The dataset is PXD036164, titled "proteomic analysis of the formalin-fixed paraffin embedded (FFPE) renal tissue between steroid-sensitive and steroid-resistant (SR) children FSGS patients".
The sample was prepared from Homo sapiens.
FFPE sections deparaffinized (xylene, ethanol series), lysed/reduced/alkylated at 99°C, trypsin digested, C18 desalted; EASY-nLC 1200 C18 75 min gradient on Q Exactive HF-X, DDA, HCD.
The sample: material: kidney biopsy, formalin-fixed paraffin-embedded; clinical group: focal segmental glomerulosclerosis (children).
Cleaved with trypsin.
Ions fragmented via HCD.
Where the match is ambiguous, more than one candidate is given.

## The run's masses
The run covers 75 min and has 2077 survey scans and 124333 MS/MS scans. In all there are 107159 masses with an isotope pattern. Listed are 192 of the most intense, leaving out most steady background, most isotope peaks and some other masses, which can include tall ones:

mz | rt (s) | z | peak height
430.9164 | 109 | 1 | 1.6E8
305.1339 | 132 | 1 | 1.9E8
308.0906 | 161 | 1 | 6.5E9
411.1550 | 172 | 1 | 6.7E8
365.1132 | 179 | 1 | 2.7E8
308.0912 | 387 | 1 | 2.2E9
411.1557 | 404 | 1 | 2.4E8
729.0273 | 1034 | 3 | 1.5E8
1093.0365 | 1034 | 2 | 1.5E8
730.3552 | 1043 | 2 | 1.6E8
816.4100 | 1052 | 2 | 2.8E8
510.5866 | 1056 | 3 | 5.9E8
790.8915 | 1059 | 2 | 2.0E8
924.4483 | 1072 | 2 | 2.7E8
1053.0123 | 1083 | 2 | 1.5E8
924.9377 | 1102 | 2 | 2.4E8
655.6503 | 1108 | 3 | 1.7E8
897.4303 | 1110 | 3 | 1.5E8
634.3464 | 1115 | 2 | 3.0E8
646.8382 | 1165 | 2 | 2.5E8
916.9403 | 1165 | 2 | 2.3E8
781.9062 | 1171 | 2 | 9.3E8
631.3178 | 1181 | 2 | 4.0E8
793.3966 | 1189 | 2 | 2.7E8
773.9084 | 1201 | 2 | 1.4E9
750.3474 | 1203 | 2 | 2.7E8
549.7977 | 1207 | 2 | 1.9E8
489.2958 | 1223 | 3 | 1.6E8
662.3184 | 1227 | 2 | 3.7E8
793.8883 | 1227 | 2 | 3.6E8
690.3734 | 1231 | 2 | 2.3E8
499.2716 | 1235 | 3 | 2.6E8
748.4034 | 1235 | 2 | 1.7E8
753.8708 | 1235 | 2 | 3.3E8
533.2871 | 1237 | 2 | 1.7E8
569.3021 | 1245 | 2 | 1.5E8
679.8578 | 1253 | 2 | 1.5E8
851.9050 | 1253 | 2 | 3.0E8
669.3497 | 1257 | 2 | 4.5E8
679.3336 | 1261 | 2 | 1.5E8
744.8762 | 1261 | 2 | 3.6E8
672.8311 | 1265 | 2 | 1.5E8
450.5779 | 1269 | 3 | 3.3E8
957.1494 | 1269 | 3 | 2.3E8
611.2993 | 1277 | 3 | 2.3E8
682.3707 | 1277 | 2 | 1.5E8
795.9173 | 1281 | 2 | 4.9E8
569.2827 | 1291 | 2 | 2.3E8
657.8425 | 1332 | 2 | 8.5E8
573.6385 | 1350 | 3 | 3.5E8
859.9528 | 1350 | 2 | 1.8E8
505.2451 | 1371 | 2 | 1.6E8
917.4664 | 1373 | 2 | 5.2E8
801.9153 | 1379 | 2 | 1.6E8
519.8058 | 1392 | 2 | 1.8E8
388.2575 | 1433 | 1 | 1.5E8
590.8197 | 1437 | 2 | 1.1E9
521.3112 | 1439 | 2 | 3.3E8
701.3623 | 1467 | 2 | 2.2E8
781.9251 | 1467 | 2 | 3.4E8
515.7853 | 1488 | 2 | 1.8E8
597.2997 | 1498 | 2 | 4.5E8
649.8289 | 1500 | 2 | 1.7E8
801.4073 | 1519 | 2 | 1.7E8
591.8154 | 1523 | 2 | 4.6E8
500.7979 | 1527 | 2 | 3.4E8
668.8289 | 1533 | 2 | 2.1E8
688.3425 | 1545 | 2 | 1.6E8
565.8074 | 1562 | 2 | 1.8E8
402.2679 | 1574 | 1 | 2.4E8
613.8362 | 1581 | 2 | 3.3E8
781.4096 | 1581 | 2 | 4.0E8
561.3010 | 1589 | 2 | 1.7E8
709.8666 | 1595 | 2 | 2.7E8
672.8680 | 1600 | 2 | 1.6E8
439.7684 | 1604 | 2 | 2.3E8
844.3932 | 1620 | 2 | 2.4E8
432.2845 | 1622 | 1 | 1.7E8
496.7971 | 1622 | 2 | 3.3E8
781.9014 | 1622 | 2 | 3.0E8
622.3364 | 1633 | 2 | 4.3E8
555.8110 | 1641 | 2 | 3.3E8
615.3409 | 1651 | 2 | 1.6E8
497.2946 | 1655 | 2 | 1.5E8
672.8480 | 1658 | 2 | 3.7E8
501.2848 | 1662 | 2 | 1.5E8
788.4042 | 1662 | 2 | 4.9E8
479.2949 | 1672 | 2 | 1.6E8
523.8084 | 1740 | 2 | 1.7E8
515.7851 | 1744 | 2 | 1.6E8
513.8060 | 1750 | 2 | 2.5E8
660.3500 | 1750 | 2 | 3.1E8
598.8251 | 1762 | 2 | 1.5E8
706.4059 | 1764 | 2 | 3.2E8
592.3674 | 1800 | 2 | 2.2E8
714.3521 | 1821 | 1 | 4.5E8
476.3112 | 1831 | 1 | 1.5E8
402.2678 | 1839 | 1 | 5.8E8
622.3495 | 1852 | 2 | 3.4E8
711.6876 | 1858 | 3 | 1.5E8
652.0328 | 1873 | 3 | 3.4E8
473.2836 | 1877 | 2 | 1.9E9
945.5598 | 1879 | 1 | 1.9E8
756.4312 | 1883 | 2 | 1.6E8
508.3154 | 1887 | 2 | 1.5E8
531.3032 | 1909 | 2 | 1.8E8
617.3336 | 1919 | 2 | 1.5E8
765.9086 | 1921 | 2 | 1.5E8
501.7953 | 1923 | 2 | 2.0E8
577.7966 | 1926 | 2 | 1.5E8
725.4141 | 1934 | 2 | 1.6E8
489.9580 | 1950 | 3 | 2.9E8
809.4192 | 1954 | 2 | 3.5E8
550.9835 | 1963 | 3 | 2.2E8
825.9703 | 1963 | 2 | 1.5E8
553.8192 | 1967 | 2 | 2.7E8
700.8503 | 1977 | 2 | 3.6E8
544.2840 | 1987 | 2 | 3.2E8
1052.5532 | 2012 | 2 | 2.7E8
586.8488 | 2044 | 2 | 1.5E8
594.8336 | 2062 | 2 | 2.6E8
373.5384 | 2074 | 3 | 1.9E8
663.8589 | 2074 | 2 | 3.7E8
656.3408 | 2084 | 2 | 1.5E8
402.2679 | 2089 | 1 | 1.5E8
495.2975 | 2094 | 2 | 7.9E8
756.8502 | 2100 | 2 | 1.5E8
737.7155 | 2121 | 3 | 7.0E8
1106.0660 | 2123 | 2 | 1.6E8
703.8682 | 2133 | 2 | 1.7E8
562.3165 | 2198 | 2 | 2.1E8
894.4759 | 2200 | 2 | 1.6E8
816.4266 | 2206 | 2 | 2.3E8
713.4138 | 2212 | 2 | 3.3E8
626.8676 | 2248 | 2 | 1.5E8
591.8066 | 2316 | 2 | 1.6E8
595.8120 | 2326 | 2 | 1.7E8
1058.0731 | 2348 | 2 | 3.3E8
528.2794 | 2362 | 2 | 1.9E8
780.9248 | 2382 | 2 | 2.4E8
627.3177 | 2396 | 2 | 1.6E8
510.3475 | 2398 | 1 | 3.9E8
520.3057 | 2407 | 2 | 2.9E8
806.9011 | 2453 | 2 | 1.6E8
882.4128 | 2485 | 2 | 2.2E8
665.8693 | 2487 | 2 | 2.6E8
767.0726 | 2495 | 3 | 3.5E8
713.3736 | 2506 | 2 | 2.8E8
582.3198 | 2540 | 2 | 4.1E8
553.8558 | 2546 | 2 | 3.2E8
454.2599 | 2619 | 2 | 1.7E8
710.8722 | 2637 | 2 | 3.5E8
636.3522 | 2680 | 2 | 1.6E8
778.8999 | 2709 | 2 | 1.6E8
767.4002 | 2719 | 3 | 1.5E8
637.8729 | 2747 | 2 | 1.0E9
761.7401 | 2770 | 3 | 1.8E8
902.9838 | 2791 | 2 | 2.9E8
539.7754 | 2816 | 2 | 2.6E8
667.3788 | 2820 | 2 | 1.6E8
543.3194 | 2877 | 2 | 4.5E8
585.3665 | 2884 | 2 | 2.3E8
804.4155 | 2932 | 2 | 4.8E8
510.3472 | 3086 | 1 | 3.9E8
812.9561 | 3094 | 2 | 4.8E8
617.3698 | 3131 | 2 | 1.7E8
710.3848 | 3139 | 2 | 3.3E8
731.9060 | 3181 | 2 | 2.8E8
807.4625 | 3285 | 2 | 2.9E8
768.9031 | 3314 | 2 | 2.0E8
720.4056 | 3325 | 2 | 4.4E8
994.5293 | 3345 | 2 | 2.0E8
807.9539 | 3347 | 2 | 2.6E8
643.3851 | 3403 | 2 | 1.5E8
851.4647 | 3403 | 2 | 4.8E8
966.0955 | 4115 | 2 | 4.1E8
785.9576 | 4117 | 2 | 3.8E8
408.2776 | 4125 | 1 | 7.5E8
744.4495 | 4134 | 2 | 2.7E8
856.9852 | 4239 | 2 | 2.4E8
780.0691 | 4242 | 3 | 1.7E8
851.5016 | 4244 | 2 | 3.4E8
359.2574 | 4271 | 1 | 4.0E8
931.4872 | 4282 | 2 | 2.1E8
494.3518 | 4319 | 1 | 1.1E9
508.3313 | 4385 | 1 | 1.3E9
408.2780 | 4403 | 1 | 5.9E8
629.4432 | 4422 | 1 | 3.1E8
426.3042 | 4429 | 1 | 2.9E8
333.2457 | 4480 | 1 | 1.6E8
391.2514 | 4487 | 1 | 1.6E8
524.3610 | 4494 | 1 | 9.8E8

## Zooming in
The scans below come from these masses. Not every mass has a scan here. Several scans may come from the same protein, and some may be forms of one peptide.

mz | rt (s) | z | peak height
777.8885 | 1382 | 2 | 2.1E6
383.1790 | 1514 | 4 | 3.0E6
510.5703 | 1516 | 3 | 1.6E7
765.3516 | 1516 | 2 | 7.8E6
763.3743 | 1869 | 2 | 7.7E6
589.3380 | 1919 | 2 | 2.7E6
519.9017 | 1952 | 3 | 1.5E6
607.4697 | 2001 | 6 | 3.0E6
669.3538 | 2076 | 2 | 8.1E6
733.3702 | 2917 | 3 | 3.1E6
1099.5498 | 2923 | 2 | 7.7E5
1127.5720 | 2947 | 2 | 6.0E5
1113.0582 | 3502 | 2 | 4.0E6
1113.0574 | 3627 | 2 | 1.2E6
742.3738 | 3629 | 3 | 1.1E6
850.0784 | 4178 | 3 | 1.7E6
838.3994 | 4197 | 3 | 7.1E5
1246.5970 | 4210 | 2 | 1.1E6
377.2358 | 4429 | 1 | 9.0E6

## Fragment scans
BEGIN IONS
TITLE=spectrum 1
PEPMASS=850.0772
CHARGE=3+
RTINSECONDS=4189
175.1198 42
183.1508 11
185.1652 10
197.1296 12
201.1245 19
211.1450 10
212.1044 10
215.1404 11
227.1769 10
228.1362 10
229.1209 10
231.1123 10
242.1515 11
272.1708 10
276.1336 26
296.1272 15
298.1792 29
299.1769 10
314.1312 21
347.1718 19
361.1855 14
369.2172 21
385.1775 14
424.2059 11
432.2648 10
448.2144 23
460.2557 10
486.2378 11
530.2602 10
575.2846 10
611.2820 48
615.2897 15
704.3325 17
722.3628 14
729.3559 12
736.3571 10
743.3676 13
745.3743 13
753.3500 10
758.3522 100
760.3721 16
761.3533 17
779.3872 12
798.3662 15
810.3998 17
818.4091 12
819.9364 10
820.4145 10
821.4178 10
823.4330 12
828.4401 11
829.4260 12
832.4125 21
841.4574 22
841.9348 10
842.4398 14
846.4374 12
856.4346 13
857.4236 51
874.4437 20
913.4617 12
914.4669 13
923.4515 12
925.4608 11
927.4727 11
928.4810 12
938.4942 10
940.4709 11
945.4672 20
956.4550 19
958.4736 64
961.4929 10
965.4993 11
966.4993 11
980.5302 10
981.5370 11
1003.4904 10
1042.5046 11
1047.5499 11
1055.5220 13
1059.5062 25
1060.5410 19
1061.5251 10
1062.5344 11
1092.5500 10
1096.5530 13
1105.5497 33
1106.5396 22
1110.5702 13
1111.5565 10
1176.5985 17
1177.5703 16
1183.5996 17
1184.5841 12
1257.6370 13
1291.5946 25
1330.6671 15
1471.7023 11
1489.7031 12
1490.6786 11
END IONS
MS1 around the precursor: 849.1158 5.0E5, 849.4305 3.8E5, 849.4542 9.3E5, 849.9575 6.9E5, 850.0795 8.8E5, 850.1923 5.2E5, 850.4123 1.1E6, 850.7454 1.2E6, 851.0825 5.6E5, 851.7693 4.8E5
Ion assignments:
* 175.1198 = y1
* 242.1515 = internal-GIA
* 276.1336 = b3
* 347.1718 = b4
* 361.1855 = y2
* 432.2648 = a5
* 448.2144 = y3
* 460.2557 = b5
* 575.2846 = b6
* 611.2820 = y4
* 704.3325 = b7
* 736.3571 = y12-H2O^2+
* 758.3522 = y5
* 761.3533 = b8
* 846.4374 = a9
* 856.4346 = b9-H2O
* 857.4236 = y6
* 874.4437 = b9
* 927.4727 = b10-H2O
* 928.4810 = b10-H2O iso1
* 940.4709 = y7-H2O
* 945.4672 = b10
* 958.4736 = y7
* 1042.5046 = b11-NH3
* 1059.5062 = b11
* 1105.5497 = y8
* 1291.5946 = y10
* 1471.7023 = y12-H2O
* 1489.7031 = y12
Best hit: AGFALDEGIANPTDAFTVFYSE[+57.0215]R - 90%

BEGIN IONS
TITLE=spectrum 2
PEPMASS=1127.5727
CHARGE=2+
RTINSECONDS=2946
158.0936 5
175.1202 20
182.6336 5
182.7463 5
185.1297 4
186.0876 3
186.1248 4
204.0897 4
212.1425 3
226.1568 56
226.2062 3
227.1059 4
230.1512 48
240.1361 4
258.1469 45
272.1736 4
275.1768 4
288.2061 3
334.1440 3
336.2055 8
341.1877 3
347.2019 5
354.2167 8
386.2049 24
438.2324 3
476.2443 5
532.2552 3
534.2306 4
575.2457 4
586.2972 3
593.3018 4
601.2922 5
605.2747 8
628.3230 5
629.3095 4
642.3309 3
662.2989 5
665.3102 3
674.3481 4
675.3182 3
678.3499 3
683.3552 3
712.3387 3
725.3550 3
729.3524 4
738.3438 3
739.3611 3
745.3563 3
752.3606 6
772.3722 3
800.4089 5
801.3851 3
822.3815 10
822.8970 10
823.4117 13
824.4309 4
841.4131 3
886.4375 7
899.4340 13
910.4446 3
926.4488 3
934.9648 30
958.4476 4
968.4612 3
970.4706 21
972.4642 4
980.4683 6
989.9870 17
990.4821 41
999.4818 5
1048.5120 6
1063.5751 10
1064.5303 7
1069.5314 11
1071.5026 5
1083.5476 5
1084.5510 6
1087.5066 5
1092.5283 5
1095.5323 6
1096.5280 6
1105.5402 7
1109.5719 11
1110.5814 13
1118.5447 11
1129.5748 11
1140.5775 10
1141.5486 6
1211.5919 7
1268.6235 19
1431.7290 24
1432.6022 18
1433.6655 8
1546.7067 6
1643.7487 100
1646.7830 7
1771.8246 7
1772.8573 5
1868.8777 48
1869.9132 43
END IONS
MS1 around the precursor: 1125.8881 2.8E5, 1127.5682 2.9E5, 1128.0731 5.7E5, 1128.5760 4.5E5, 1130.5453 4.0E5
Ion assignments:
* 158.0936 = y1-NH3
* 175.1202 = y1
* 226.1568 = internal-PK
* 230.1512 = a2
* 240.1361 = b2-H2O
* 258.1469 = b2
* 347.2019 = y3
* 354.2167 = internal-QPK
* 386.2049 = b3
* 438.2324 = internal-PKPD
* 476.2443 = y4
* 575.2457 = internal-PDYGAA
* 593.3018 = b11^2+
* 678.3499 = b13^2+
* 752.3606 = y6
* 822.3815 = y15^2+
* 886.4375 = y16^2+
* 899.4340 = y7
* 926.4488 = y17-NH3^2+
* 934.9648 = y17^2+
* 970.4706 = y8
* 989.9870 = y18-H2O^2+
* 990.4821 = y18-NH3^2+
* 1048.5120 = y19^2+
* 1069.5314 = y9
* 1096.5280 = b10-H2O
* 1118.5447 = prec-H2O^2+
* 1140.5775 = y10
* 1211.5919 = y11
* 1268.6235 = y12
* 1546.7067 = y14
* 1643.7487 = y15
Best hit: [+57.0215]-TVQPKPDYGAAVAFFEETAR - 80%

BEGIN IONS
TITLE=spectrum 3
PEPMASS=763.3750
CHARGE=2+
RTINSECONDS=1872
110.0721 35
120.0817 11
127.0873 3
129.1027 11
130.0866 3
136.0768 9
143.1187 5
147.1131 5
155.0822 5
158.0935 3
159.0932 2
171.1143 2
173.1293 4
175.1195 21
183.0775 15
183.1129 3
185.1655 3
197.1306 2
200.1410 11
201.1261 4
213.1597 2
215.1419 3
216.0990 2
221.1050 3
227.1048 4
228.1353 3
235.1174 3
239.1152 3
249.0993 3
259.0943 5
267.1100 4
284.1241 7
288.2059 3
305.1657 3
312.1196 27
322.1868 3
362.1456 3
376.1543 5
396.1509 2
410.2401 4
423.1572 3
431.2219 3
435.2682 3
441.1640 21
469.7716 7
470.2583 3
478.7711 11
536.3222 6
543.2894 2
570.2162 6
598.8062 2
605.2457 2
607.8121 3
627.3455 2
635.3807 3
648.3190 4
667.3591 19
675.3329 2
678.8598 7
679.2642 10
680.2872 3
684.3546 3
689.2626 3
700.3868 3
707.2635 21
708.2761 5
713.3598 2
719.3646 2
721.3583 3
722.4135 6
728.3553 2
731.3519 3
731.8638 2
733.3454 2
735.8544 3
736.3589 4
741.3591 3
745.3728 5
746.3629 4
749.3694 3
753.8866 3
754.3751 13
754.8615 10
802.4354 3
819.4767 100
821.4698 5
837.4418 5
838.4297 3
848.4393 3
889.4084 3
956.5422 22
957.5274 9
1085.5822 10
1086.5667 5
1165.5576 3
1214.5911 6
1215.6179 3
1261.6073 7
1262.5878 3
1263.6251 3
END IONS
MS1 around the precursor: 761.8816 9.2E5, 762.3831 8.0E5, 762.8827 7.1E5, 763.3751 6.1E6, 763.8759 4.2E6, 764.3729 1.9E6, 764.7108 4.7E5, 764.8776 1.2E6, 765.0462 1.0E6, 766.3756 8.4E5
Ion assignments:
* 110.0721 = immonium H
* 120.0817 = immonium F
* 155.0822 = a2
* 158.0935 = y1-NH3
* 175.1195 = y1
* 183.0775 = b2
* 227.1048 = internal-PE
* 235.1174 = internal-HP
* 239.1152 = internal-EH-CO
* 249.0993 = internal-EH-H2O
* 259.0943 = internal-EE
* 267.1100 = internal-EH
* 284.1241 = a3
* 305.1657 = y2-NH3
* 312.1196 = b3
* 322.1868 = y2
* 396.1509 = internal-EEH
* 410.2401 = y7^2+
* 423.1572 = b4-H2O
* 435.2682 = y3
* 441.1640 = b4
* 469.7716 = y8-H2O^2+
* 470.2583 = y8-NH3^2+
* 478.7711 = y8^2+
* 536.3222 = y4
* 543.2894 = y9^2+
* 598.8062 = y10-H2O^2+
* 607.8121 = y10^2+
* 635.3807 = y5
* 689.2626 = b6-H2O
* 707.2635 = b6
* 722.4135 = y6
* 754.3751 = prec-H2O^2+
* 754.8615 = prec-NH3^2+
* 802.4354 = y7-NH3
* 819.4767 = y7
* 956.5422 = y8
* 1085.5822 = y9
Best hit: [+27.9949]-GPEEEHPSVTLFR - 90%

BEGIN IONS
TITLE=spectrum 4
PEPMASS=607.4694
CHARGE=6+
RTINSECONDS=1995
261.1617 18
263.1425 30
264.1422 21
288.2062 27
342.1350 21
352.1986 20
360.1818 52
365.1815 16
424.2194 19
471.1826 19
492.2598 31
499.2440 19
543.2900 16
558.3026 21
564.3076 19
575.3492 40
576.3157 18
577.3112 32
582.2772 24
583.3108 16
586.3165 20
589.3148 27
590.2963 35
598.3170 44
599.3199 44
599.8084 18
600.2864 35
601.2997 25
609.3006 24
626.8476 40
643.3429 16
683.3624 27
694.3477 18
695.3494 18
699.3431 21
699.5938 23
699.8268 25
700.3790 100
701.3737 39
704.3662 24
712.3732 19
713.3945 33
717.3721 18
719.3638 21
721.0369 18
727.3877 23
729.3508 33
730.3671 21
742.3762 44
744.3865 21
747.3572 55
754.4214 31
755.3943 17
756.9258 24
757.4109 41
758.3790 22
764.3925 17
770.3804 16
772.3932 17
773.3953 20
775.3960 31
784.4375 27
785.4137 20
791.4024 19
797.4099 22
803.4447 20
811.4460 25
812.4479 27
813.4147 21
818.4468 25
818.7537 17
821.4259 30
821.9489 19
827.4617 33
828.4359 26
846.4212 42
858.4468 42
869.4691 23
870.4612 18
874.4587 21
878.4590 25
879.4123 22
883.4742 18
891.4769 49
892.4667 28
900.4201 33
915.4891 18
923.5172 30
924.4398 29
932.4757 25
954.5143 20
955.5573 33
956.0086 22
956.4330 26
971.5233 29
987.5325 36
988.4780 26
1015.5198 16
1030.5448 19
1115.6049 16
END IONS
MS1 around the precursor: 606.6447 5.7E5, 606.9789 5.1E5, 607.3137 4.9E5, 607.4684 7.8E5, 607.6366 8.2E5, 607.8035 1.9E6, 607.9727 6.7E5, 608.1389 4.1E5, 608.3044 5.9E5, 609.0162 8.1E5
Ion assignments:
* 288.2062 = y2
* 352.1986 = b3
* 577.3112 = y9^2+
* 582.2772 = b5-H2O
* 600.2864 = b5
* 626.8476 = y10^2+
* 695.3494 = internal-PEFHAL
* 700.3790 = y11^2+
* 704.3662 = y17^3+
* 729.3508 = b6-H2O
* 742.3762 = y19^3+
* 747.3572 = b6
* 755.3943 = y6-NH3
* 756.9258 = y12^2+
* 775.3960 = y20^3+
* 812.4479 = y13-H2O^2+
* 846.4212 = b7
* 869.4691 = y7
* 924.4398 = b24^3+
Best hit: TIHM[+15.9949]TFVPDEEVGGHQGM[+15.9949]ELFVQRPEFHALR - 90%

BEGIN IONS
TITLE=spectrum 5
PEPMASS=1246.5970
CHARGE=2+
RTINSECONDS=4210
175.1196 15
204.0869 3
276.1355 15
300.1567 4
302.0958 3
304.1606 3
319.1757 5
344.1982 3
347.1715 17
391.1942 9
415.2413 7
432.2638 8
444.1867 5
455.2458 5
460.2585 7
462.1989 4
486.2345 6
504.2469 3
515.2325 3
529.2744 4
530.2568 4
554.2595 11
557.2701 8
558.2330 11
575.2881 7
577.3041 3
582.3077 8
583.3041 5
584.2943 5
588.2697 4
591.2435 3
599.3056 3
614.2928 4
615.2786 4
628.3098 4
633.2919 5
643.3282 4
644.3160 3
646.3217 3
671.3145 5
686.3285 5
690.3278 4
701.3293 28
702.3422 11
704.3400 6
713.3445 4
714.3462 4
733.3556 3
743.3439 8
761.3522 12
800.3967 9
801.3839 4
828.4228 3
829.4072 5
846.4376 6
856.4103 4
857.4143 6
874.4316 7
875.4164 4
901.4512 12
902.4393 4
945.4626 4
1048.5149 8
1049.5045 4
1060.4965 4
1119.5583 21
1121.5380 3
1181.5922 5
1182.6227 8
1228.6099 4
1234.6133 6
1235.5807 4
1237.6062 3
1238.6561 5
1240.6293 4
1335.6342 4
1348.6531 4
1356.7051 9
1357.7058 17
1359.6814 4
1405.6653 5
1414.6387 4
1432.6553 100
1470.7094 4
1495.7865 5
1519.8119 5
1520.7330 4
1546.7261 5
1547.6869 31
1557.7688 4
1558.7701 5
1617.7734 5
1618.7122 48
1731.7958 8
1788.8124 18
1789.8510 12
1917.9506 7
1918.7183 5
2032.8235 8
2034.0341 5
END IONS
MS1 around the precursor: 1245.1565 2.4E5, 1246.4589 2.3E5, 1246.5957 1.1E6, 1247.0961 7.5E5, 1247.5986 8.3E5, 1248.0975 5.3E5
Relative to scan 1, this peptide measures about 56.03 Da lighter. Recurring here: that scan's b3, b4, b5, b6, b8, b9, b10 and y1.
Ion assignments:
* 175.1196 = y1
* 276.1355 = b3
* 300.1567 = internal-ALD
* 304.1606 = y2
* 319.1757 = a4
* 347.1715 = b4
* 391.1942 = y3
* 432.2638 = a5
* 460.2585 = b5
* 554.2595 = y4
* 557.2701 = b6-H2O
* 575.2881 = b6
* 633.2919 = internal-PTDAFT
* 701.3293 = y5
* 733.3556 = a8
* 743.3439 = b8-H2O
* 761.3522 = b8
* 800.3967 = y6
* 846.4376 = a9
* 856.4103 = b9-H2O
* 857.4143 = y15-H2O^2+
* 874.4316 = b9
* 901.4512 = y7
* 945.4626 = b10
* 1048.5149 = y8
* 1060.4965 = b11
* 1119.5583 = y9
* 1335.6342 = y11
* 1414.6387 = y12-H2O
* 1432.6553 = y12
* 1547.6869 = y13
* 1618.7122 = y14
* 1731.7958 = y15
* 1788.8124 = y16
Best hit: AGFALDEGIAN[+0.9840]PTDAFTVFYSER - 90%

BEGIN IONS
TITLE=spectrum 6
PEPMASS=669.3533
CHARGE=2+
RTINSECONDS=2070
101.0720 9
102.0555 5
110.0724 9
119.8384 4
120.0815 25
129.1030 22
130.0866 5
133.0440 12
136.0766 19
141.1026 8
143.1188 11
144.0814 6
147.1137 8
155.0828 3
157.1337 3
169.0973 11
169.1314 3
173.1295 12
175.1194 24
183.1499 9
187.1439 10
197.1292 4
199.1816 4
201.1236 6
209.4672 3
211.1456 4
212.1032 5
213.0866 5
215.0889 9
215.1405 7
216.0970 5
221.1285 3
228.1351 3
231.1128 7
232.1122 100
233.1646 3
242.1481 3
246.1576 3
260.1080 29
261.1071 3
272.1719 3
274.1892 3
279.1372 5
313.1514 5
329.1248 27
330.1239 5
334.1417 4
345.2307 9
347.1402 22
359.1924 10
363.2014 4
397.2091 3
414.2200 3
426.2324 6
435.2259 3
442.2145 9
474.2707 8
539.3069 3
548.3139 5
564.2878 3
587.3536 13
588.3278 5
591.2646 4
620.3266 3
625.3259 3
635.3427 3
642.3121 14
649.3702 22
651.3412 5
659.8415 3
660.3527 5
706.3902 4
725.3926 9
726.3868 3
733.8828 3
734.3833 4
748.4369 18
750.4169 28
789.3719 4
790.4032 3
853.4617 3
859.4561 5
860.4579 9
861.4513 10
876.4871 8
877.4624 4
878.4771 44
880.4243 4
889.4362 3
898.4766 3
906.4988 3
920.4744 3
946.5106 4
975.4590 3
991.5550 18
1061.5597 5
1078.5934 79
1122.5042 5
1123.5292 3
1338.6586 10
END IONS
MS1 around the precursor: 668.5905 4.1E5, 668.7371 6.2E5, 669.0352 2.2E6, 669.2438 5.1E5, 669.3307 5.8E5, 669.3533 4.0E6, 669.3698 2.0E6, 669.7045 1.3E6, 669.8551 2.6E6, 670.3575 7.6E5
Ion assignments:
* 101.0720 = immonium Q
* 102.0555 = immonium E
* 133.0440 = a1
* 136.0766 = immonium Y
* 173.1295 = internal-SI-CO
* 175.1194 = y1
* 201.1236 = internal-SI
* 232.1122 = a2
* 260.1080 = b2
* 274.1892 = y2
* 329.1248 = b3-H2O
* 345.2307 = y3
* 347.1402 = b3
* 442.2145 = b4-H2O
* 474.2707 = y4
* 587.3536 = y5
* 660.3527 = prec-H2O^2+
* 750.4169 = y6
* 860.4579 = y7-H2O
* 861.4513 = y7-NH3
* 878.4771 = y7
* 975.4590 = b8-H2O
* 991.5550 = y8
* 1061.5597 = y9-NH3
* 1078.5934 = y9
Best hit: C[+57.0215]VSIQYLEAVR - 99%

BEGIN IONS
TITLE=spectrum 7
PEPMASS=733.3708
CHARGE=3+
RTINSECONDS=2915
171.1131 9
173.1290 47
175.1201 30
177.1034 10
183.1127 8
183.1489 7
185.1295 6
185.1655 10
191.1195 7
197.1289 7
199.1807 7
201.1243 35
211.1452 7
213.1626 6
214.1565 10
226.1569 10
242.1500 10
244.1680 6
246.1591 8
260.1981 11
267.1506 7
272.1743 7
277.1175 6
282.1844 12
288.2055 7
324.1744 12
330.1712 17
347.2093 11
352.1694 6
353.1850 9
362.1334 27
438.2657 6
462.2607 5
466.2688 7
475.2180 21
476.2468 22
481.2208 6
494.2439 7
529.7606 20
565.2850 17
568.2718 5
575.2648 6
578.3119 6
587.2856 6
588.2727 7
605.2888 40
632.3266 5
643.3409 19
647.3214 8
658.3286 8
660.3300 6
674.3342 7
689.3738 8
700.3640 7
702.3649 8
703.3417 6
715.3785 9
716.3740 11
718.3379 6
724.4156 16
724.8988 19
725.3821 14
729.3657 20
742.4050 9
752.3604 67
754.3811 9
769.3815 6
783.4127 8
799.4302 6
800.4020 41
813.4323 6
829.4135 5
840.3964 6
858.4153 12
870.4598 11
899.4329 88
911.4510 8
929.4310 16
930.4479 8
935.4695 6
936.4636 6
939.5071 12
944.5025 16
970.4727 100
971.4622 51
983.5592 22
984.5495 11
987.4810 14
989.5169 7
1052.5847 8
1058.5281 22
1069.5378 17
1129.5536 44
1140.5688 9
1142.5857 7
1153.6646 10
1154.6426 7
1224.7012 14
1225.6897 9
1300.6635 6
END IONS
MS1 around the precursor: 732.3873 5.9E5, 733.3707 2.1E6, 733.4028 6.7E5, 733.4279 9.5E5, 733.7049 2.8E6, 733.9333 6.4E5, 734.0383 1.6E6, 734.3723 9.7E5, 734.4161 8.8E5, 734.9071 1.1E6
Ion assignments:
* 171.1131 = internal-AV
* 173.1290 = a2
* 175.1201 = y1
* 183.1127 = b2-H2O
* 201.1243 = b2
* 226.1569 = internal-PK
* 242.1500 = internal-AAV
* 246.1591 = y2
* 277.1175 = internal-FE
* 330.1712 = b3
* 347.2093 = y3
* 476.2468 = y4
* 494.2439 = b9^2+
* 529.7606 = b10^2+
* 565.2850 = b11^2+
* 587.2856 = y5-H2O
* 588.2727 = y5-NH3
* 605.2888 = y5
* 752.3604 = y6
* 899.4329 = y7
* 930.4479 = b8
* 970.4727 = y8
* 987.4810 = b9
* 1058.5281 = b10
* 1069.5378 = y9
* 1129.5536 = b11
* 1140.5688 = y10
Best hit: TVQ[+0.9840]PKPDYGAAVAFFEETAR - 95%

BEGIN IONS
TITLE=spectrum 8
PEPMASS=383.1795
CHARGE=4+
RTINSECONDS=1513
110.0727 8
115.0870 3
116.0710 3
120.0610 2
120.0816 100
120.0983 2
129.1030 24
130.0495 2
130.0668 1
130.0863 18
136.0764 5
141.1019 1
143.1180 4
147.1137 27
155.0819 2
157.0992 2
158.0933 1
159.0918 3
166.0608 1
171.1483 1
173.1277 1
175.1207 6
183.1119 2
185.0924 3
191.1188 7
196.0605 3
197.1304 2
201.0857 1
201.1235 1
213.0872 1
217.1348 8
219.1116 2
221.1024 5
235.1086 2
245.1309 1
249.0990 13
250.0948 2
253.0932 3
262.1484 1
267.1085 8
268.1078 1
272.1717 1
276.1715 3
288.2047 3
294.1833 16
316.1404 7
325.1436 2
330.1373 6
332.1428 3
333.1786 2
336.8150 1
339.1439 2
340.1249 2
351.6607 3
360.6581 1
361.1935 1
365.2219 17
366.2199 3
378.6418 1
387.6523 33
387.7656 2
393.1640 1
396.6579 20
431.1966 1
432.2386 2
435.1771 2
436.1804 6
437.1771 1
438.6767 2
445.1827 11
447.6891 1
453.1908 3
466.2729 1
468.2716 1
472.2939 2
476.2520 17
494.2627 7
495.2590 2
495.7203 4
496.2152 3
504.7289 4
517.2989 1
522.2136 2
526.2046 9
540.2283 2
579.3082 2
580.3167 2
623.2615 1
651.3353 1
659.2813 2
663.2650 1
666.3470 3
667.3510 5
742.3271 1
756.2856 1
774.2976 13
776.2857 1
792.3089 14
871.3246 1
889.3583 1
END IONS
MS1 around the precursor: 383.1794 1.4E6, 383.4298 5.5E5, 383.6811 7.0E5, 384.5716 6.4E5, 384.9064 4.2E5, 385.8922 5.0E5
Ion assignments:
* 110.0727 = immonium H
* 120.0816 = immonium F
* 129.1030 = y1-H2O
* 130.0863 = y1-NH3
* 147.1137 = y1
* 159.0918 = immonium W
* 183.1119 = y3^2+
* 185.0924 = internal-DP-CO
* 191.1188 = internal-AF-CO
* 201.0857 = internal-EA
* 213.0872 = internal-DP
* 217.1348 = internal-PF-CO
* 219.1116 = internal-AF
* 245.1309 = internal-PF
* 249.0990 = b2-H2O
* 253.0932 = internal-HD
* 267.1085 = b2
* 276.1715 = y2-H2O
* 294.1833 = y2
* 330.1373 = b5-H2O^2+
* 339.1439 = b5^2+
* 340.1249 = internal-SHD
* 365.2219 = y3
* 387.6523 = b6-H2O^2+
* 396.6579 = b6^2+
* 435.1771 = b3-H2O
* 436.1804 = b7-H2O^2+
* 437.1771 = internal-SHDP
* 445.1827 = b7^2+
* 453.1908 = b3
* 476.2520 = y4-H2O
* 494.2627 = y4
* 522.2136 = b4-H2O
* 526.2046 = internal-WSHD
* 540.2283 = b4
* 659.2813 = b5-H2O
* 774.2976 = b6-H2O
* 792.3089 = b6
* 889.3583 = b7
Best hit: EHWSHDPFEAFK - 99%

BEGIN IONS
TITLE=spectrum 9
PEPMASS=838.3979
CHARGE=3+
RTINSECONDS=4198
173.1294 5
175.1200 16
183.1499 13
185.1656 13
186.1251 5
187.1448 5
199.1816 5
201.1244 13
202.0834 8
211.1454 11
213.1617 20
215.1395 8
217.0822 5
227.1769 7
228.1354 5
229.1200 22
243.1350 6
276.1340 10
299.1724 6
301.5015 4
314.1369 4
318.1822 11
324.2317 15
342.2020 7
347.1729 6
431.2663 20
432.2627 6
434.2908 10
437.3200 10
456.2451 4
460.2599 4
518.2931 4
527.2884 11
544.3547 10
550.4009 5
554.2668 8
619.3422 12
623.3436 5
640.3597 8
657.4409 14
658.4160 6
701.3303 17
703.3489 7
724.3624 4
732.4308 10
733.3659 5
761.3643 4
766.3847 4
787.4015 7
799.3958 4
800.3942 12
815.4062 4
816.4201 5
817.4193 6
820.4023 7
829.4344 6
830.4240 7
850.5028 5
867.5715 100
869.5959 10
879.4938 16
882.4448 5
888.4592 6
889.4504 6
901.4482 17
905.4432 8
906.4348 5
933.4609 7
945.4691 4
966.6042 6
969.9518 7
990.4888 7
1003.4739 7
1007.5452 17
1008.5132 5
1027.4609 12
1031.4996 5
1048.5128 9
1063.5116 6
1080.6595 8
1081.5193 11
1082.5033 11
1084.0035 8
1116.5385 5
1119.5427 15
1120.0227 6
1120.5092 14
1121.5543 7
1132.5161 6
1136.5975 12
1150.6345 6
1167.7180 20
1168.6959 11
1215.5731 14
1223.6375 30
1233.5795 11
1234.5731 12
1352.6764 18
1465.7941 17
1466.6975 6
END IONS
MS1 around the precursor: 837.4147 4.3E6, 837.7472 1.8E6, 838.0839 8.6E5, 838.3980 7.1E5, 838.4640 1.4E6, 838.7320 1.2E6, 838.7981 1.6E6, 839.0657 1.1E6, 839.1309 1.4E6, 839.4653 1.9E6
Compared with scan 1, this peptide measures about 35.04 Da lighter. The peaks in common include that scan's b3, b4, b5 and y1.
Ion assignments:
* 175.1200 = y1
* 276.1340 = b3
* 347.1729 = b4
* 432.2627 = a5
* 460.2599 = b5
* 554.2668 = y4
* 701.3303 = y5
* 800.3942 = y6
* 901.4482 = y7
* 969.9518 = y17^2+
* 1027.4609 = y18^2+
* 1031.4996 = y8-NH3
* 1048.5128 = y8
* 1084.0035 = y19^2+
* 1119.5427 = y9
* 1234.5731 = y10
Best hit: AGFALDEGIANPTDAFTVFYSER and a sodium ion in place of a proton (+21.982 Da), position not fixed by the fragments - 90%

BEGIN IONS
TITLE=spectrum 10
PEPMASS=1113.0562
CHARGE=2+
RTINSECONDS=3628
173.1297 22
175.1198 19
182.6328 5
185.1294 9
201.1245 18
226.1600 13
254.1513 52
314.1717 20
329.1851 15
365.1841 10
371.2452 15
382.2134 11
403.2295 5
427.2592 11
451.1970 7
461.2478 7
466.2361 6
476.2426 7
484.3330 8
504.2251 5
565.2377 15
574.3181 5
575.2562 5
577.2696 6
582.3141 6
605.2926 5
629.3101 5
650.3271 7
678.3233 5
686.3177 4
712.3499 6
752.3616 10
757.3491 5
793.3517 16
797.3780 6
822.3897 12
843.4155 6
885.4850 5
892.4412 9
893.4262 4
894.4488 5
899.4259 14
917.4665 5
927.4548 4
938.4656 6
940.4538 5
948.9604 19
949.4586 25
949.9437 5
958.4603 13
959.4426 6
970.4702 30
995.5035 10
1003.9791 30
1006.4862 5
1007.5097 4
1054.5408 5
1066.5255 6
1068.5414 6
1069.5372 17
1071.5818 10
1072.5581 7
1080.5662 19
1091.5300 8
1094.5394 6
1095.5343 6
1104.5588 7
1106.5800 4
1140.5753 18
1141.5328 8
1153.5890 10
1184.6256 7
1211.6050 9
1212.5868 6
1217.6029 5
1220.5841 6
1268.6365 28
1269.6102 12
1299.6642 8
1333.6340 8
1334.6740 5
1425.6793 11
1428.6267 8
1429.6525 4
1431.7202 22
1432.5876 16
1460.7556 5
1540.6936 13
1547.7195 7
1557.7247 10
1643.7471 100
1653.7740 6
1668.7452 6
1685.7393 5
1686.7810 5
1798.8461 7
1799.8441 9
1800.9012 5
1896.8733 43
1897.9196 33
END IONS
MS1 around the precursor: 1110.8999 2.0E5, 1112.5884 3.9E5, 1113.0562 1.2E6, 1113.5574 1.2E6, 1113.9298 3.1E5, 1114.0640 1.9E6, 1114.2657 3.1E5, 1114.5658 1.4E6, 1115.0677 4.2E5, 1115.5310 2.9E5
Against scan 7, this peptide measures about 27.01 Da heavier. Recurring here: scan 7's y1, y4, y5, y6, y7, y8, y9 and y10.
Ion assignments:
* 173.1297 = a2
* 175.1198 = y1
* 201.1245 = b2
* 329.1851 = b3
* 382.2134 = internal-QPK[+27.9949]
* 476.2426 = y4
* 582.3141 = b5
* 605.2926 = y5
* 686.3177 = internal-PK[+27.9949]PDYG
* 752.3616 = y6
* 822.3897 = y15^2+
* 899.4259 = y7
* 940.4538 = b8-NH3
* 948.9604 = y17^2+
* 949.4586 = y17^2+ iso1
* 970.4702 = y8
* 1003.9791 = y18-H2O^2+
* 1069.5372 = y9
* 1140.5753 = y10
* 1211.6050 = y11
* 1268.6365 = y12
* 1643.7471 = y15
* 1799.8441 = y16
Best hit: TVQPK[+27.9949]PDYGAAVAFFEETAR - 90%

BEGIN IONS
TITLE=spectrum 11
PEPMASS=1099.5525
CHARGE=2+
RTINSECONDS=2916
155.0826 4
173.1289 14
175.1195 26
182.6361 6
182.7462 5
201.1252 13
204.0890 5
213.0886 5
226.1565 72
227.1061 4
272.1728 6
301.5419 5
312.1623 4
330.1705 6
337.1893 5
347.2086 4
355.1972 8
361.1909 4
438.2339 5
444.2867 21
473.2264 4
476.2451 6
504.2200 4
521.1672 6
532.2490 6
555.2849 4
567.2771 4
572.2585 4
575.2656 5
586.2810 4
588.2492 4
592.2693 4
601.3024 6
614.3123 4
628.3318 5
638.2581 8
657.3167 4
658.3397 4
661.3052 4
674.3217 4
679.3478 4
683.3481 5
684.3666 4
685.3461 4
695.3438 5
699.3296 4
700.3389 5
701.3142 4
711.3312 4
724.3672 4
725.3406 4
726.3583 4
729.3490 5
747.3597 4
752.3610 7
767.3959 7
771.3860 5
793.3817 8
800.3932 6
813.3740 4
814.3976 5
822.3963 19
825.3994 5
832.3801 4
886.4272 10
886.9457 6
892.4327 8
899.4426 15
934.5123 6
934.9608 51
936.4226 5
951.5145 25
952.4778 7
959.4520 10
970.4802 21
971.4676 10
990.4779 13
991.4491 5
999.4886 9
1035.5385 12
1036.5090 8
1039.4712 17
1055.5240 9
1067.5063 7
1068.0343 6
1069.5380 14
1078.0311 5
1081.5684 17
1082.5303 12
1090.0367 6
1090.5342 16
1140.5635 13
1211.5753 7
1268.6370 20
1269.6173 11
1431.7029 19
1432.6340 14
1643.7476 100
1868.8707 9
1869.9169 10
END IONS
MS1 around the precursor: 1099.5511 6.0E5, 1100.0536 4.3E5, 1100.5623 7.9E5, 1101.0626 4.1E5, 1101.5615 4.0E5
The same neutral mass as scan 7, in a different charge state and at about the same time. Shared peaks include that scan's y1, y3, y4, y6, y7, y8, y9 and y10.
Ion assignments:
* 173.1289 = a2
* 175.1195 = y1
* 201.1252 = b2
* 213.0886 = internal-PD
* 226.1565 = internal-PK
* 227.1061 = internal-Q[+0.9840]P
* 312.1623 = b3-H2O
* 330.1705 = b3
* 347.2086 = y3
* 355.1972 = internal-Q[+0.9840]PK
* 438.2339 = internal-PKPD
* 476.2451 = y4
* 601.3024 = internal-PKPDY
* 752.3610 = y6
* 767.3959 = b7
* 813.3740 = y15-H2O^2+
* 822.3963 = y15^2+
* 886.4272 = y16^2+
* 899.4426 = y7
* 934.9608 = y17^2+
* 970.4802 = y8
* 990.4779 = y18-H2O^2+
* 999.4886 = y18^2+
* 1069.5380 = y9
* 1090.5342 = prec-H2O^2+
* 1140.5635 = y10
* 1211.5753 = b12-NH3
* 1268.6370 = y12
* 1431.7029 = y13
* 1643.7476 = y15
Best hit: TVQ[+0.9840]PKPDYGAAVAFFEETAR - 99%

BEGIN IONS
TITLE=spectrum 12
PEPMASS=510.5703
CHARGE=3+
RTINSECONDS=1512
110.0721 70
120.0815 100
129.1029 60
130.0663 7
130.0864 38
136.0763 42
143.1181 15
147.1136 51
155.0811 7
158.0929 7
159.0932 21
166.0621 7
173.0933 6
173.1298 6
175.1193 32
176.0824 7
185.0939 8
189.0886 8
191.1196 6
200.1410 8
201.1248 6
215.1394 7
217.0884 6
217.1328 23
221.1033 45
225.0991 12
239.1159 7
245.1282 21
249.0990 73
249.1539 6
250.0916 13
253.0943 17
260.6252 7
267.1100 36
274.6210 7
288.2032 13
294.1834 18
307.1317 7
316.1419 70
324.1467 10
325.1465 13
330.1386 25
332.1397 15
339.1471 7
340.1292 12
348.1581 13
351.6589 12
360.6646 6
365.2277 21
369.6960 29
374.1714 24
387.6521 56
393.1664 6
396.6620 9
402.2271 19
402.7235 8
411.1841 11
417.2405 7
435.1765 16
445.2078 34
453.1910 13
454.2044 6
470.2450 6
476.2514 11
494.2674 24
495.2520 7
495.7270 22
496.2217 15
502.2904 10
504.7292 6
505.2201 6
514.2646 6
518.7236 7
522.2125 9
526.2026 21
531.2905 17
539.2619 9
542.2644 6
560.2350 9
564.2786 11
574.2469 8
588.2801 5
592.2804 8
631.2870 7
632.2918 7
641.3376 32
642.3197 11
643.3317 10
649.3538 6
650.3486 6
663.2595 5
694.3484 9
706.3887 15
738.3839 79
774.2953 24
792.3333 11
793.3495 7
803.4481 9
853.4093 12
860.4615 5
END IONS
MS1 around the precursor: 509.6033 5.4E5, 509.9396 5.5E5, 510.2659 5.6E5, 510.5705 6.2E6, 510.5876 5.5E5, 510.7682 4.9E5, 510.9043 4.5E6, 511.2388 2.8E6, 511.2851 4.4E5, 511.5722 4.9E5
Same neutral mass as scan 8, at another charge and at about the same time. Shared peaks include that scan's b2, b3, b5^2+, b6^2+, y1, y2, y3 and y4.
Ion assignments:
* 110.0721 = immonium H
* 120.0815 = immonium F
* 129.1029 = y1-H2O
* 130.0864 = y1-NH3
* 147.1136 = y1
* 159.0932 = immonium W
* 217.1328 = internal-PF-CO
* 225.0991 = internal-SH
* 239.1159 = a2
* 245.1282 = internal-PF
* 249.0990 = b2-H2O
* 253.0943 = internal-HD
* 267.1100 = b2
* 294.1834 = y2
* 324.1467 = internal-HW
* 330.1386 = b5-H2O^2+
* 339.1471 = b5^2+
* 340.1292 = internal-SHD
* 348.1581 = internal-FEA
* 365.2277 = y3
* 369.6960 = y6^2+
* 374.1714 = internal-PFE
* 387.6521 = b6-H2O^2+
* 396.6620 = b6^2+
* 435.1765 = b3-H2O
* 445.2078 = internal-PFEA
* 453.1910 = b3
* 476.2514 = y4-H2O
* 494.2674 = y4
* 518.7236 = b8^2+
* 522.2125 = b4-H2O
* 539.2619 = y9^2+
* 574.2469 = b9-H2O^2+
* 592.2804 = internal-PFEAF
* 632.2918 = y10^2+
* 641.3376 = y5
* 738.3839 = y6
* 774.2953 = b6-H2O
* 853.4093 = y7
Best hit: EHWSHDPFEAFK - 99%

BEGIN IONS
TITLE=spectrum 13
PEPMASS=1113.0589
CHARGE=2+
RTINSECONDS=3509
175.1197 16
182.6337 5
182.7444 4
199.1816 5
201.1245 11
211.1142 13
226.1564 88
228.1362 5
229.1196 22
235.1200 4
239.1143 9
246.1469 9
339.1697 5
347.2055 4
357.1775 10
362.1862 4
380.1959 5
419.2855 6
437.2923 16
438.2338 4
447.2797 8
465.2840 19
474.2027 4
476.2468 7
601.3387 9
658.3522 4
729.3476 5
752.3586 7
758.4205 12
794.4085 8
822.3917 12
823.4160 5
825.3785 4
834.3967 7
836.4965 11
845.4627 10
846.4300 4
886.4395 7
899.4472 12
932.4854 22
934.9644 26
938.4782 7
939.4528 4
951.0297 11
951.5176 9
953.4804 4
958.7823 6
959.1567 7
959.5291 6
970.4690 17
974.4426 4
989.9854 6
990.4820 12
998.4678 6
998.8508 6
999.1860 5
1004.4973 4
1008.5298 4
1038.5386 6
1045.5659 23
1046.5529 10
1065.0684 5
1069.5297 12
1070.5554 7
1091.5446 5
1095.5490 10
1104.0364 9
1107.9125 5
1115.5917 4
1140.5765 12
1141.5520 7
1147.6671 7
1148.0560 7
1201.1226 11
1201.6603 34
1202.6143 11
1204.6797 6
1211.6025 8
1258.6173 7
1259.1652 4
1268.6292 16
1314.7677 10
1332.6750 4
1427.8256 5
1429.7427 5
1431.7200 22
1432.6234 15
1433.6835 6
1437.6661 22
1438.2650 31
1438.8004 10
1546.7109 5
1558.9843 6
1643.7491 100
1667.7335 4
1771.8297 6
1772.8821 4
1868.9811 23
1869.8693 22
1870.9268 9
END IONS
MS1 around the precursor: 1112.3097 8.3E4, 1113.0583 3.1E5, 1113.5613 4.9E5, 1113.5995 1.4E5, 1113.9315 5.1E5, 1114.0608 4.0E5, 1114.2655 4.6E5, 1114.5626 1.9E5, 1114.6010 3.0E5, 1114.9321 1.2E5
Same precursor as scan 10, but 2 min earlier. A modification may sit on another residue here, which would move the fragments between the two sites. Shared peaks include that scan's y6, y8, y9, y10, y11, y12, y15 and y15^2+.
Ion assignments:
* 175.1197 = y1
* 201.1245 = a2
* 229.1196 = b2
* 339.1697 = b3-H2O
* 347.2055 = y3
* 357.1775 = b3
* 438.2338 = internal-PKPD
* 476.2468 = y4
* 752.3586 = y6
* 794.4085 = b7
* 822.3917 = y15^2+
* 886.4395 = y16^2+
* 934.9644 = y17^2+
* 939.4528 = b8-H2O
* 970.4690 = y8
* 989.9854 = y18-H2O^2+
* 990.4820 = b18^2+
* 1069.5297 = y9
* 1104.0364 = prec-H2O^2+
* 1140.5765 = y10
* 1211.6025 = y11
* 1268.6292 = y12
* 1546.7109 = y14
* 1643.7491 = y15
Best hit: [+27.9949]-TVQPKPDYGAAVAFFEETAR - 75%; alternatively T[+27.9949]VQPKPDYGAAVAFFEETAR - 10%
The site of the modification is ambiguous.

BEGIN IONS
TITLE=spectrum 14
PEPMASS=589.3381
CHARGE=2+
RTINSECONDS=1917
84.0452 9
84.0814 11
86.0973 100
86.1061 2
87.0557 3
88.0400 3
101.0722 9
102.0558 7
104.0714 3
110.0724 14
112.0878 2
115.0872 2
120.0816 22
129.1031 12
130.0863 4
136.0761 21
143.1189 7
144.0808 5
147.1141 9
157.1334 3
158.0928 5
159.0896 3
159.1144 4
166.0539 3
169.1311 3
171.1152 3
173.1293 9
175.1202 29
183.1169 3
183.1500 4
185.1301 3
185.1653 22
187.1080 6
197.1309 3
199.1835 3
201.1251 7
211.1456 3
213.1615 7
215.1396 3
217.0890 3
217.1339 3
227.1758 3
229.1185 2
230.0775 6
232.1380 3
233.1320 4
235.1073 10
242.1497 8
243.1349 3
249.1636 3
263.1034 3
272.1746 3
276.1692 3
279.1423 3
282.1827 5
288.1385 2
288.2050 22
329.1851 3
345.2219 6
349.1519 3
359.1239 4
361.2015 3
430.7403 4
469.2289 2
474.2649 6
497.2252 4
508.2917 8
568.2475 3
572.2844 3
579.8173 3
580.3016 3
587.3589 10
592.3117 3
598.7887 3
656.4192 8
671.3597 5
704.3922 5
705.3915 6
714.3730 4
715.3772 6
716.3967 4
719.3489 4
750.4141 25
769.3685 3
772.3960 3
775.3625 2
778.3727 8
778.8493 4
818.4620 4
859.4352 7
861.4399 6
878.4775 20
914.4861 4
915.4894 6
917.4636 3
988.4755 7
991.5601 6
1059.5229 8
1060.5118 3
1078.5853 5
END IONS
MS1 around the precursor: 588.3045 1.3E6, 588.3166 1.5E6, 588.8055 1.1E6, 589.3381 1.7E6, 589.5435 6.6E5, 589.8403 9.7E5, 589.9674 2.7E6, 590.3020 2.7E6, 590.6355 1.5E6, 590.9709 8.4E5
Compared with scan 6, the neutral mass is about 160.03 Da lighter. Recurring here: that scan's y1, y3, y4, y5, y6, y7, y8 and y9. Moved by the same mass: that scan's b3 to 187.1080 (b2 here).
Ion assignments:
* 84.0452 = immonium E-H2O
* 86.0973 = immonium L/I
* 101.0722 = immonium Q
* 102.0558 = immonium E
* 112.0878 = immonium R-NH3
* 136.0761 = immonium Y
* 158.0928 = y1-NH3
* 159.1144 = a2
* 175.1202 = y1
* 187.1080 = b2
* 282.1827 = b3-H2O
* 329.1851 = internal-SIQ
* 345.2219 = y3
* 430.7403 = y7-H2O^2+
* 474.2649 = y4
* 587.3589 = y5
* 704.3922 = b6
* 750.4141 = y6
* 861.4399 = y7-NH3
* 878.4775 = y7
* 991.5601 = y8
* 1078.5853 = y9
Best hit: VSIQYLEAVR - 99%

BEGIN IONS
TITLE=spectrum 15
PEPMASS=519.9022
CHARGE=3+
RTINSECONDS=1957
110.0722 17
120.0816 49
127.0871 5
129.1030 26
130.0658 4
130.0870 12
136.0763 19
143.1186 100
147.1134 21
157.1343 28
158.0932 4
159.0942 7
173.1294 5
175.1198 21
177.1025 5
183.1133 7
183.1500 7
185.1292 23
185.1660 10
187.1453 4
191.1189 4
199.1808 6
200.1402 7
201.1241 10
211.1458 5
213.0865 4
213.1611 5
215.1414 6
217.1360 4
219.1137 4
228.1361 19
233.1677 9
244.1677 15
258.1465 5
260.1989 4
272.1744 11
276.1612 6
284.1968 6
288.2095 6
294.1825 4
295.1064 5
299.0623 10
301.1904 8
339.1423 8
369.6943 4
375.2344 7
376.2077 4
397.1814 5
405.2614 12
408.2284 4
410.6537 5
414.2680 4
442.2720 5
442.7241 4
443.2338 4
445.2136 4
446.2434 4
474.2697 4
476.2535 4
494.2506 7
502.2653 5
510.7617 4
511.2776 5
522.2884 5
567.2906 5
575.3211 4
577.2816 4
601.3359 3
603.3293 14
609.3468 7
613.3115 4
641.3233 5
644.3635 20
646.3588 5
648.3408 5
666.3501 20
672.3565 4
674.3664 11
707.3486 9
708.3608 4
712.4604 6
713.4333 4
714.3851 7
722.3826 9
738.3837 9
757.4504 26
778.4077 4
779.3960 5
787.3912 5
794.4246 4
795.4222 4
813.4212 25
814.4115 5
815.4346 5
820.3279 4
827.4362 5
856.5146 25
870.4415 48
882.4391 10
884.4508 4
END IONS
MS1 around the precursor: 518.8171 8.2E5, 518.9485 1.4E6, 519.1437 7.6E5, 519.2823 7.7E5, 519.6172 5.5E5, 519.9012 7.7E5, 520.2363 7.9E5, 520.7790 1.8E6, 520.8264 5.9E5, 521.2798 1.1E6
Ion assignments:
* 110.0722 = immonium H
* 120.0816 = immonium F
* 129.1030 = y1-H2O
* 130.0870 = y1-NH3
* 147.1134 = y1
* 159.0942 = immonium W
* 183.1133 = y3^2+
* 294.1825 = y2
* 295.1064 = b2
* 369.6943 = y6^2+
* 410.6537 = b6^2+
* 476.2535 = y4-H2O
* 641.3233 = y5
* 738.3837 = y6
Best hit: [+27.9949]-EHWSHDPFEAFK - 35%

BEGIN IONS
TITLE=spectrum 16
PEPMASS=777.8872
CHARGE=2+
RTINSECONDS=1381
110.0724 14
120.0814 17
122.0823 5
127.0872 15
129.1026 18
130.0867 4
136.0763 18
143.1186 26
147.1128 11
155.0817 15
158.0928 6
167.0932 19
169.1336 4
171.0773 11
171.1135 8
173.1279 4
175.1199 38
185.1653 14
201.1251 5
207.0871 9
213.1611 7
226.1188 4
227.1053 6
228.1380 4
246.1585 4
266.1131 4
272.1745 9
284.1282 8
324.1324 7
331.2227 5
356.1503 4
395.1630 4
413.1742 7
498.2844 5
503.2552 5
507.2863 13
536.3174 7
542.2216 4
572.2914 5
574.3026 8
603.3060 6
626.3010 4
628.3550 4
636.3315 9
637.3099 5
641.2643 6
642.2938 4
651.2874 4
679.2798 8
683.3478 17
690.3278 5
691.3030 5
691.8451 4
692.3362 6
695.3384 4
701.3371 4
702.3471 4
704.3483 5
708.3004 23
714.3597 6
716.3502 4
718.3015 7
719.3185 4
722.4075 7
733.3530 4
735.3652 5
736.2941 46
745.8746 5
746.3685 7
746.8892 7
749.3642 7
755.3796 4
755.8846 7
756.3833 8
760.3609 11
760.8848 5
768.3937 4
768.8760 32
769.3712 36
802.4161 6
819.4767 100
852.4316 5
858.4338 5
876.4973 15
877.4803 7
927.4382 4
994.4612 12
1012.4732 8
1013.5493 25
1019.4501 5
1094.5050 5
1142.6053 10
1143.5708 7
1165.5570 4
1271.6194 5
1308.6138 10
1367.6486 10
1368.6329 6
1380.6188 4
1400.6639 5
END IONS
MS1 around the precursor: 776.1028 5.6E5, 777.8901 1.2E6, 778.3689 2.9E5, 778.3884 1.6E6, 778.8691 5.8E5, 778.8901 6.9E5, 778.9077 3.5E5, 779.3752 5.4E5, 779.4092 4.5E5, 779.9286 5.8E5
Against scan 3, this peptide measures about 29.02 Da heavier. Shared peaks include scan 3's y1, y4, y6 and y7. Moved by the same mass: scan 3's b6 to 736.2941.
Ion assignments:
* 110.0724 = immonium H
* 120.0814 = immonium F
* 127.0872 = a2
* 155.0817 = b2
* 158.0928 = y1-NH3
* 173.1279 = internal-VT-CO
* 175.1199 = y1
* 201.1251 = internal-VT
* 227.1053 = internal-PE
* 266.1131 = b3-H2O
* 284.1282 = b3
* 324.1324 = internal-EH[+57.0215]
* 395.1630 = b4-H2O
* 413.1742 = b4
* 498.2844 = y8-H2O^2+
* 507.2863 = y8^2+
* 536.3174 = y4
* 542.2216 = b5
* 636.3315 = y10^2+
* 691.8451 = y11-H2O^2+
* 692.3362 = y11-NH3^2+
* 708.3004 = a6
* 722.4075 = y6
* 736.2941 = b6
* 749.3642 = y12^2+
* 768.8760 = prec-H2O^2+
* 769.3712 = prec-NH3^2+
* 819.4767 = y7
* 1013.5493 = y8
* 1019.4501 = b9
* 1142.6053 = y9
* 1271.6194 = y10
* 1380.6188 = b12
* 1400.6639 = y11
Best hit: GPEEEH[+57.0215]PSVTLFR - 75%

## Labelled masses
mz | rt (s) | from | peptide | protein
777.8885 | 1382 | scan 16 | GPEEEH[+57.0215]PSVTLFR (uncertain) | ACY1, if the peptide is right
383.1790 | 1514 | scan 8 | EHWSHDPFEAFK | ACY1
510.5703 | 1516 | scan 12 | EHWSHDPFEAFK | ACY1
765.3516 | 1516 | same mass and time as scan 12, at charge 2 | EHWSHDPFEAFK | ACY1
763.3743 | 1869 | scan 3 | [+27.9949]-GPEEEHPSVTLFR | ACY1
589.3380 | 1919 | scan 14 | VSIQYLEAVR | ACY1
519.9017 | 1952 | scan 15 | [+27.9949]-EHWSHDPFEAFK (only a guess) | ACY1, if the peptide is right
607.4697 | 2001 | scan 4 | TIHM[+15.9949]TFVPDEEVGGHQGM[+15.9949]ELFVQRPEFHALR | ACY1
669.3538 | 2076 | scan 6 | C[+57.0215]VSIQYLEAVR | ACY1
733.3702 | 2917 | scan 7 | TVQ[+0.9840]PKPDYGAAVAFFEETAR | ACY1
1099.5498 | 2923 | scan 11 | TVQ[+0.9840]PKPDYGAAVAFFEETAR | ACY1
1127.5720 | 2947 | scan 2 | [+57.0215]-TVQPKPDYGAAVAFFEETAR (uncertain) | ACY1, if the peptide is right
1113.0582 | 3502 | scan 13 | [+27.9949]-TVQPKPDYGAAVAFFEETAR (uncertain) | ACY1, if the peptide is right
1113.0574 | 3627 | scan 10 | TVQPK[+27.9949]PDYGAAVAFFEETAR | ACY1
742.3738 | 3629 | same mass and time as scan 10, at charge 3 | TVQPK[+27.9949]PDYGAAVAFFEETAR | ACY1
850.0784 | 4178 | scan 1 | AGFALDEGIANPTDAFTVFYSE[+57.0215]R | ACY1
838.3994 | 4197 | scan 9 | AGFALDEGIANPTDAFTVFYSER with a sodium ion in place of a proton (+21.982 Da) (unlocalised) | ACY1
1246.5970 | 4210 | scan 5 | AGFALDEGIAN[+0.9840]PTDAFTVFYSER | ACY1
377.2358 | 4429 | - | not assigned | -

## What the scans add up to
- Scans 1, 3, 4, 5, 6, 7, 8, 9, 10, 11, 12 and 14: 7 peptides of Aminoacylase-1 (ACY1, Q03154). These scans cover residues 5-17, 24-43, 89-100, 116-126 and 138-191 of its 408 residues. Scans 2, 13, 15 and 16 may belong here too.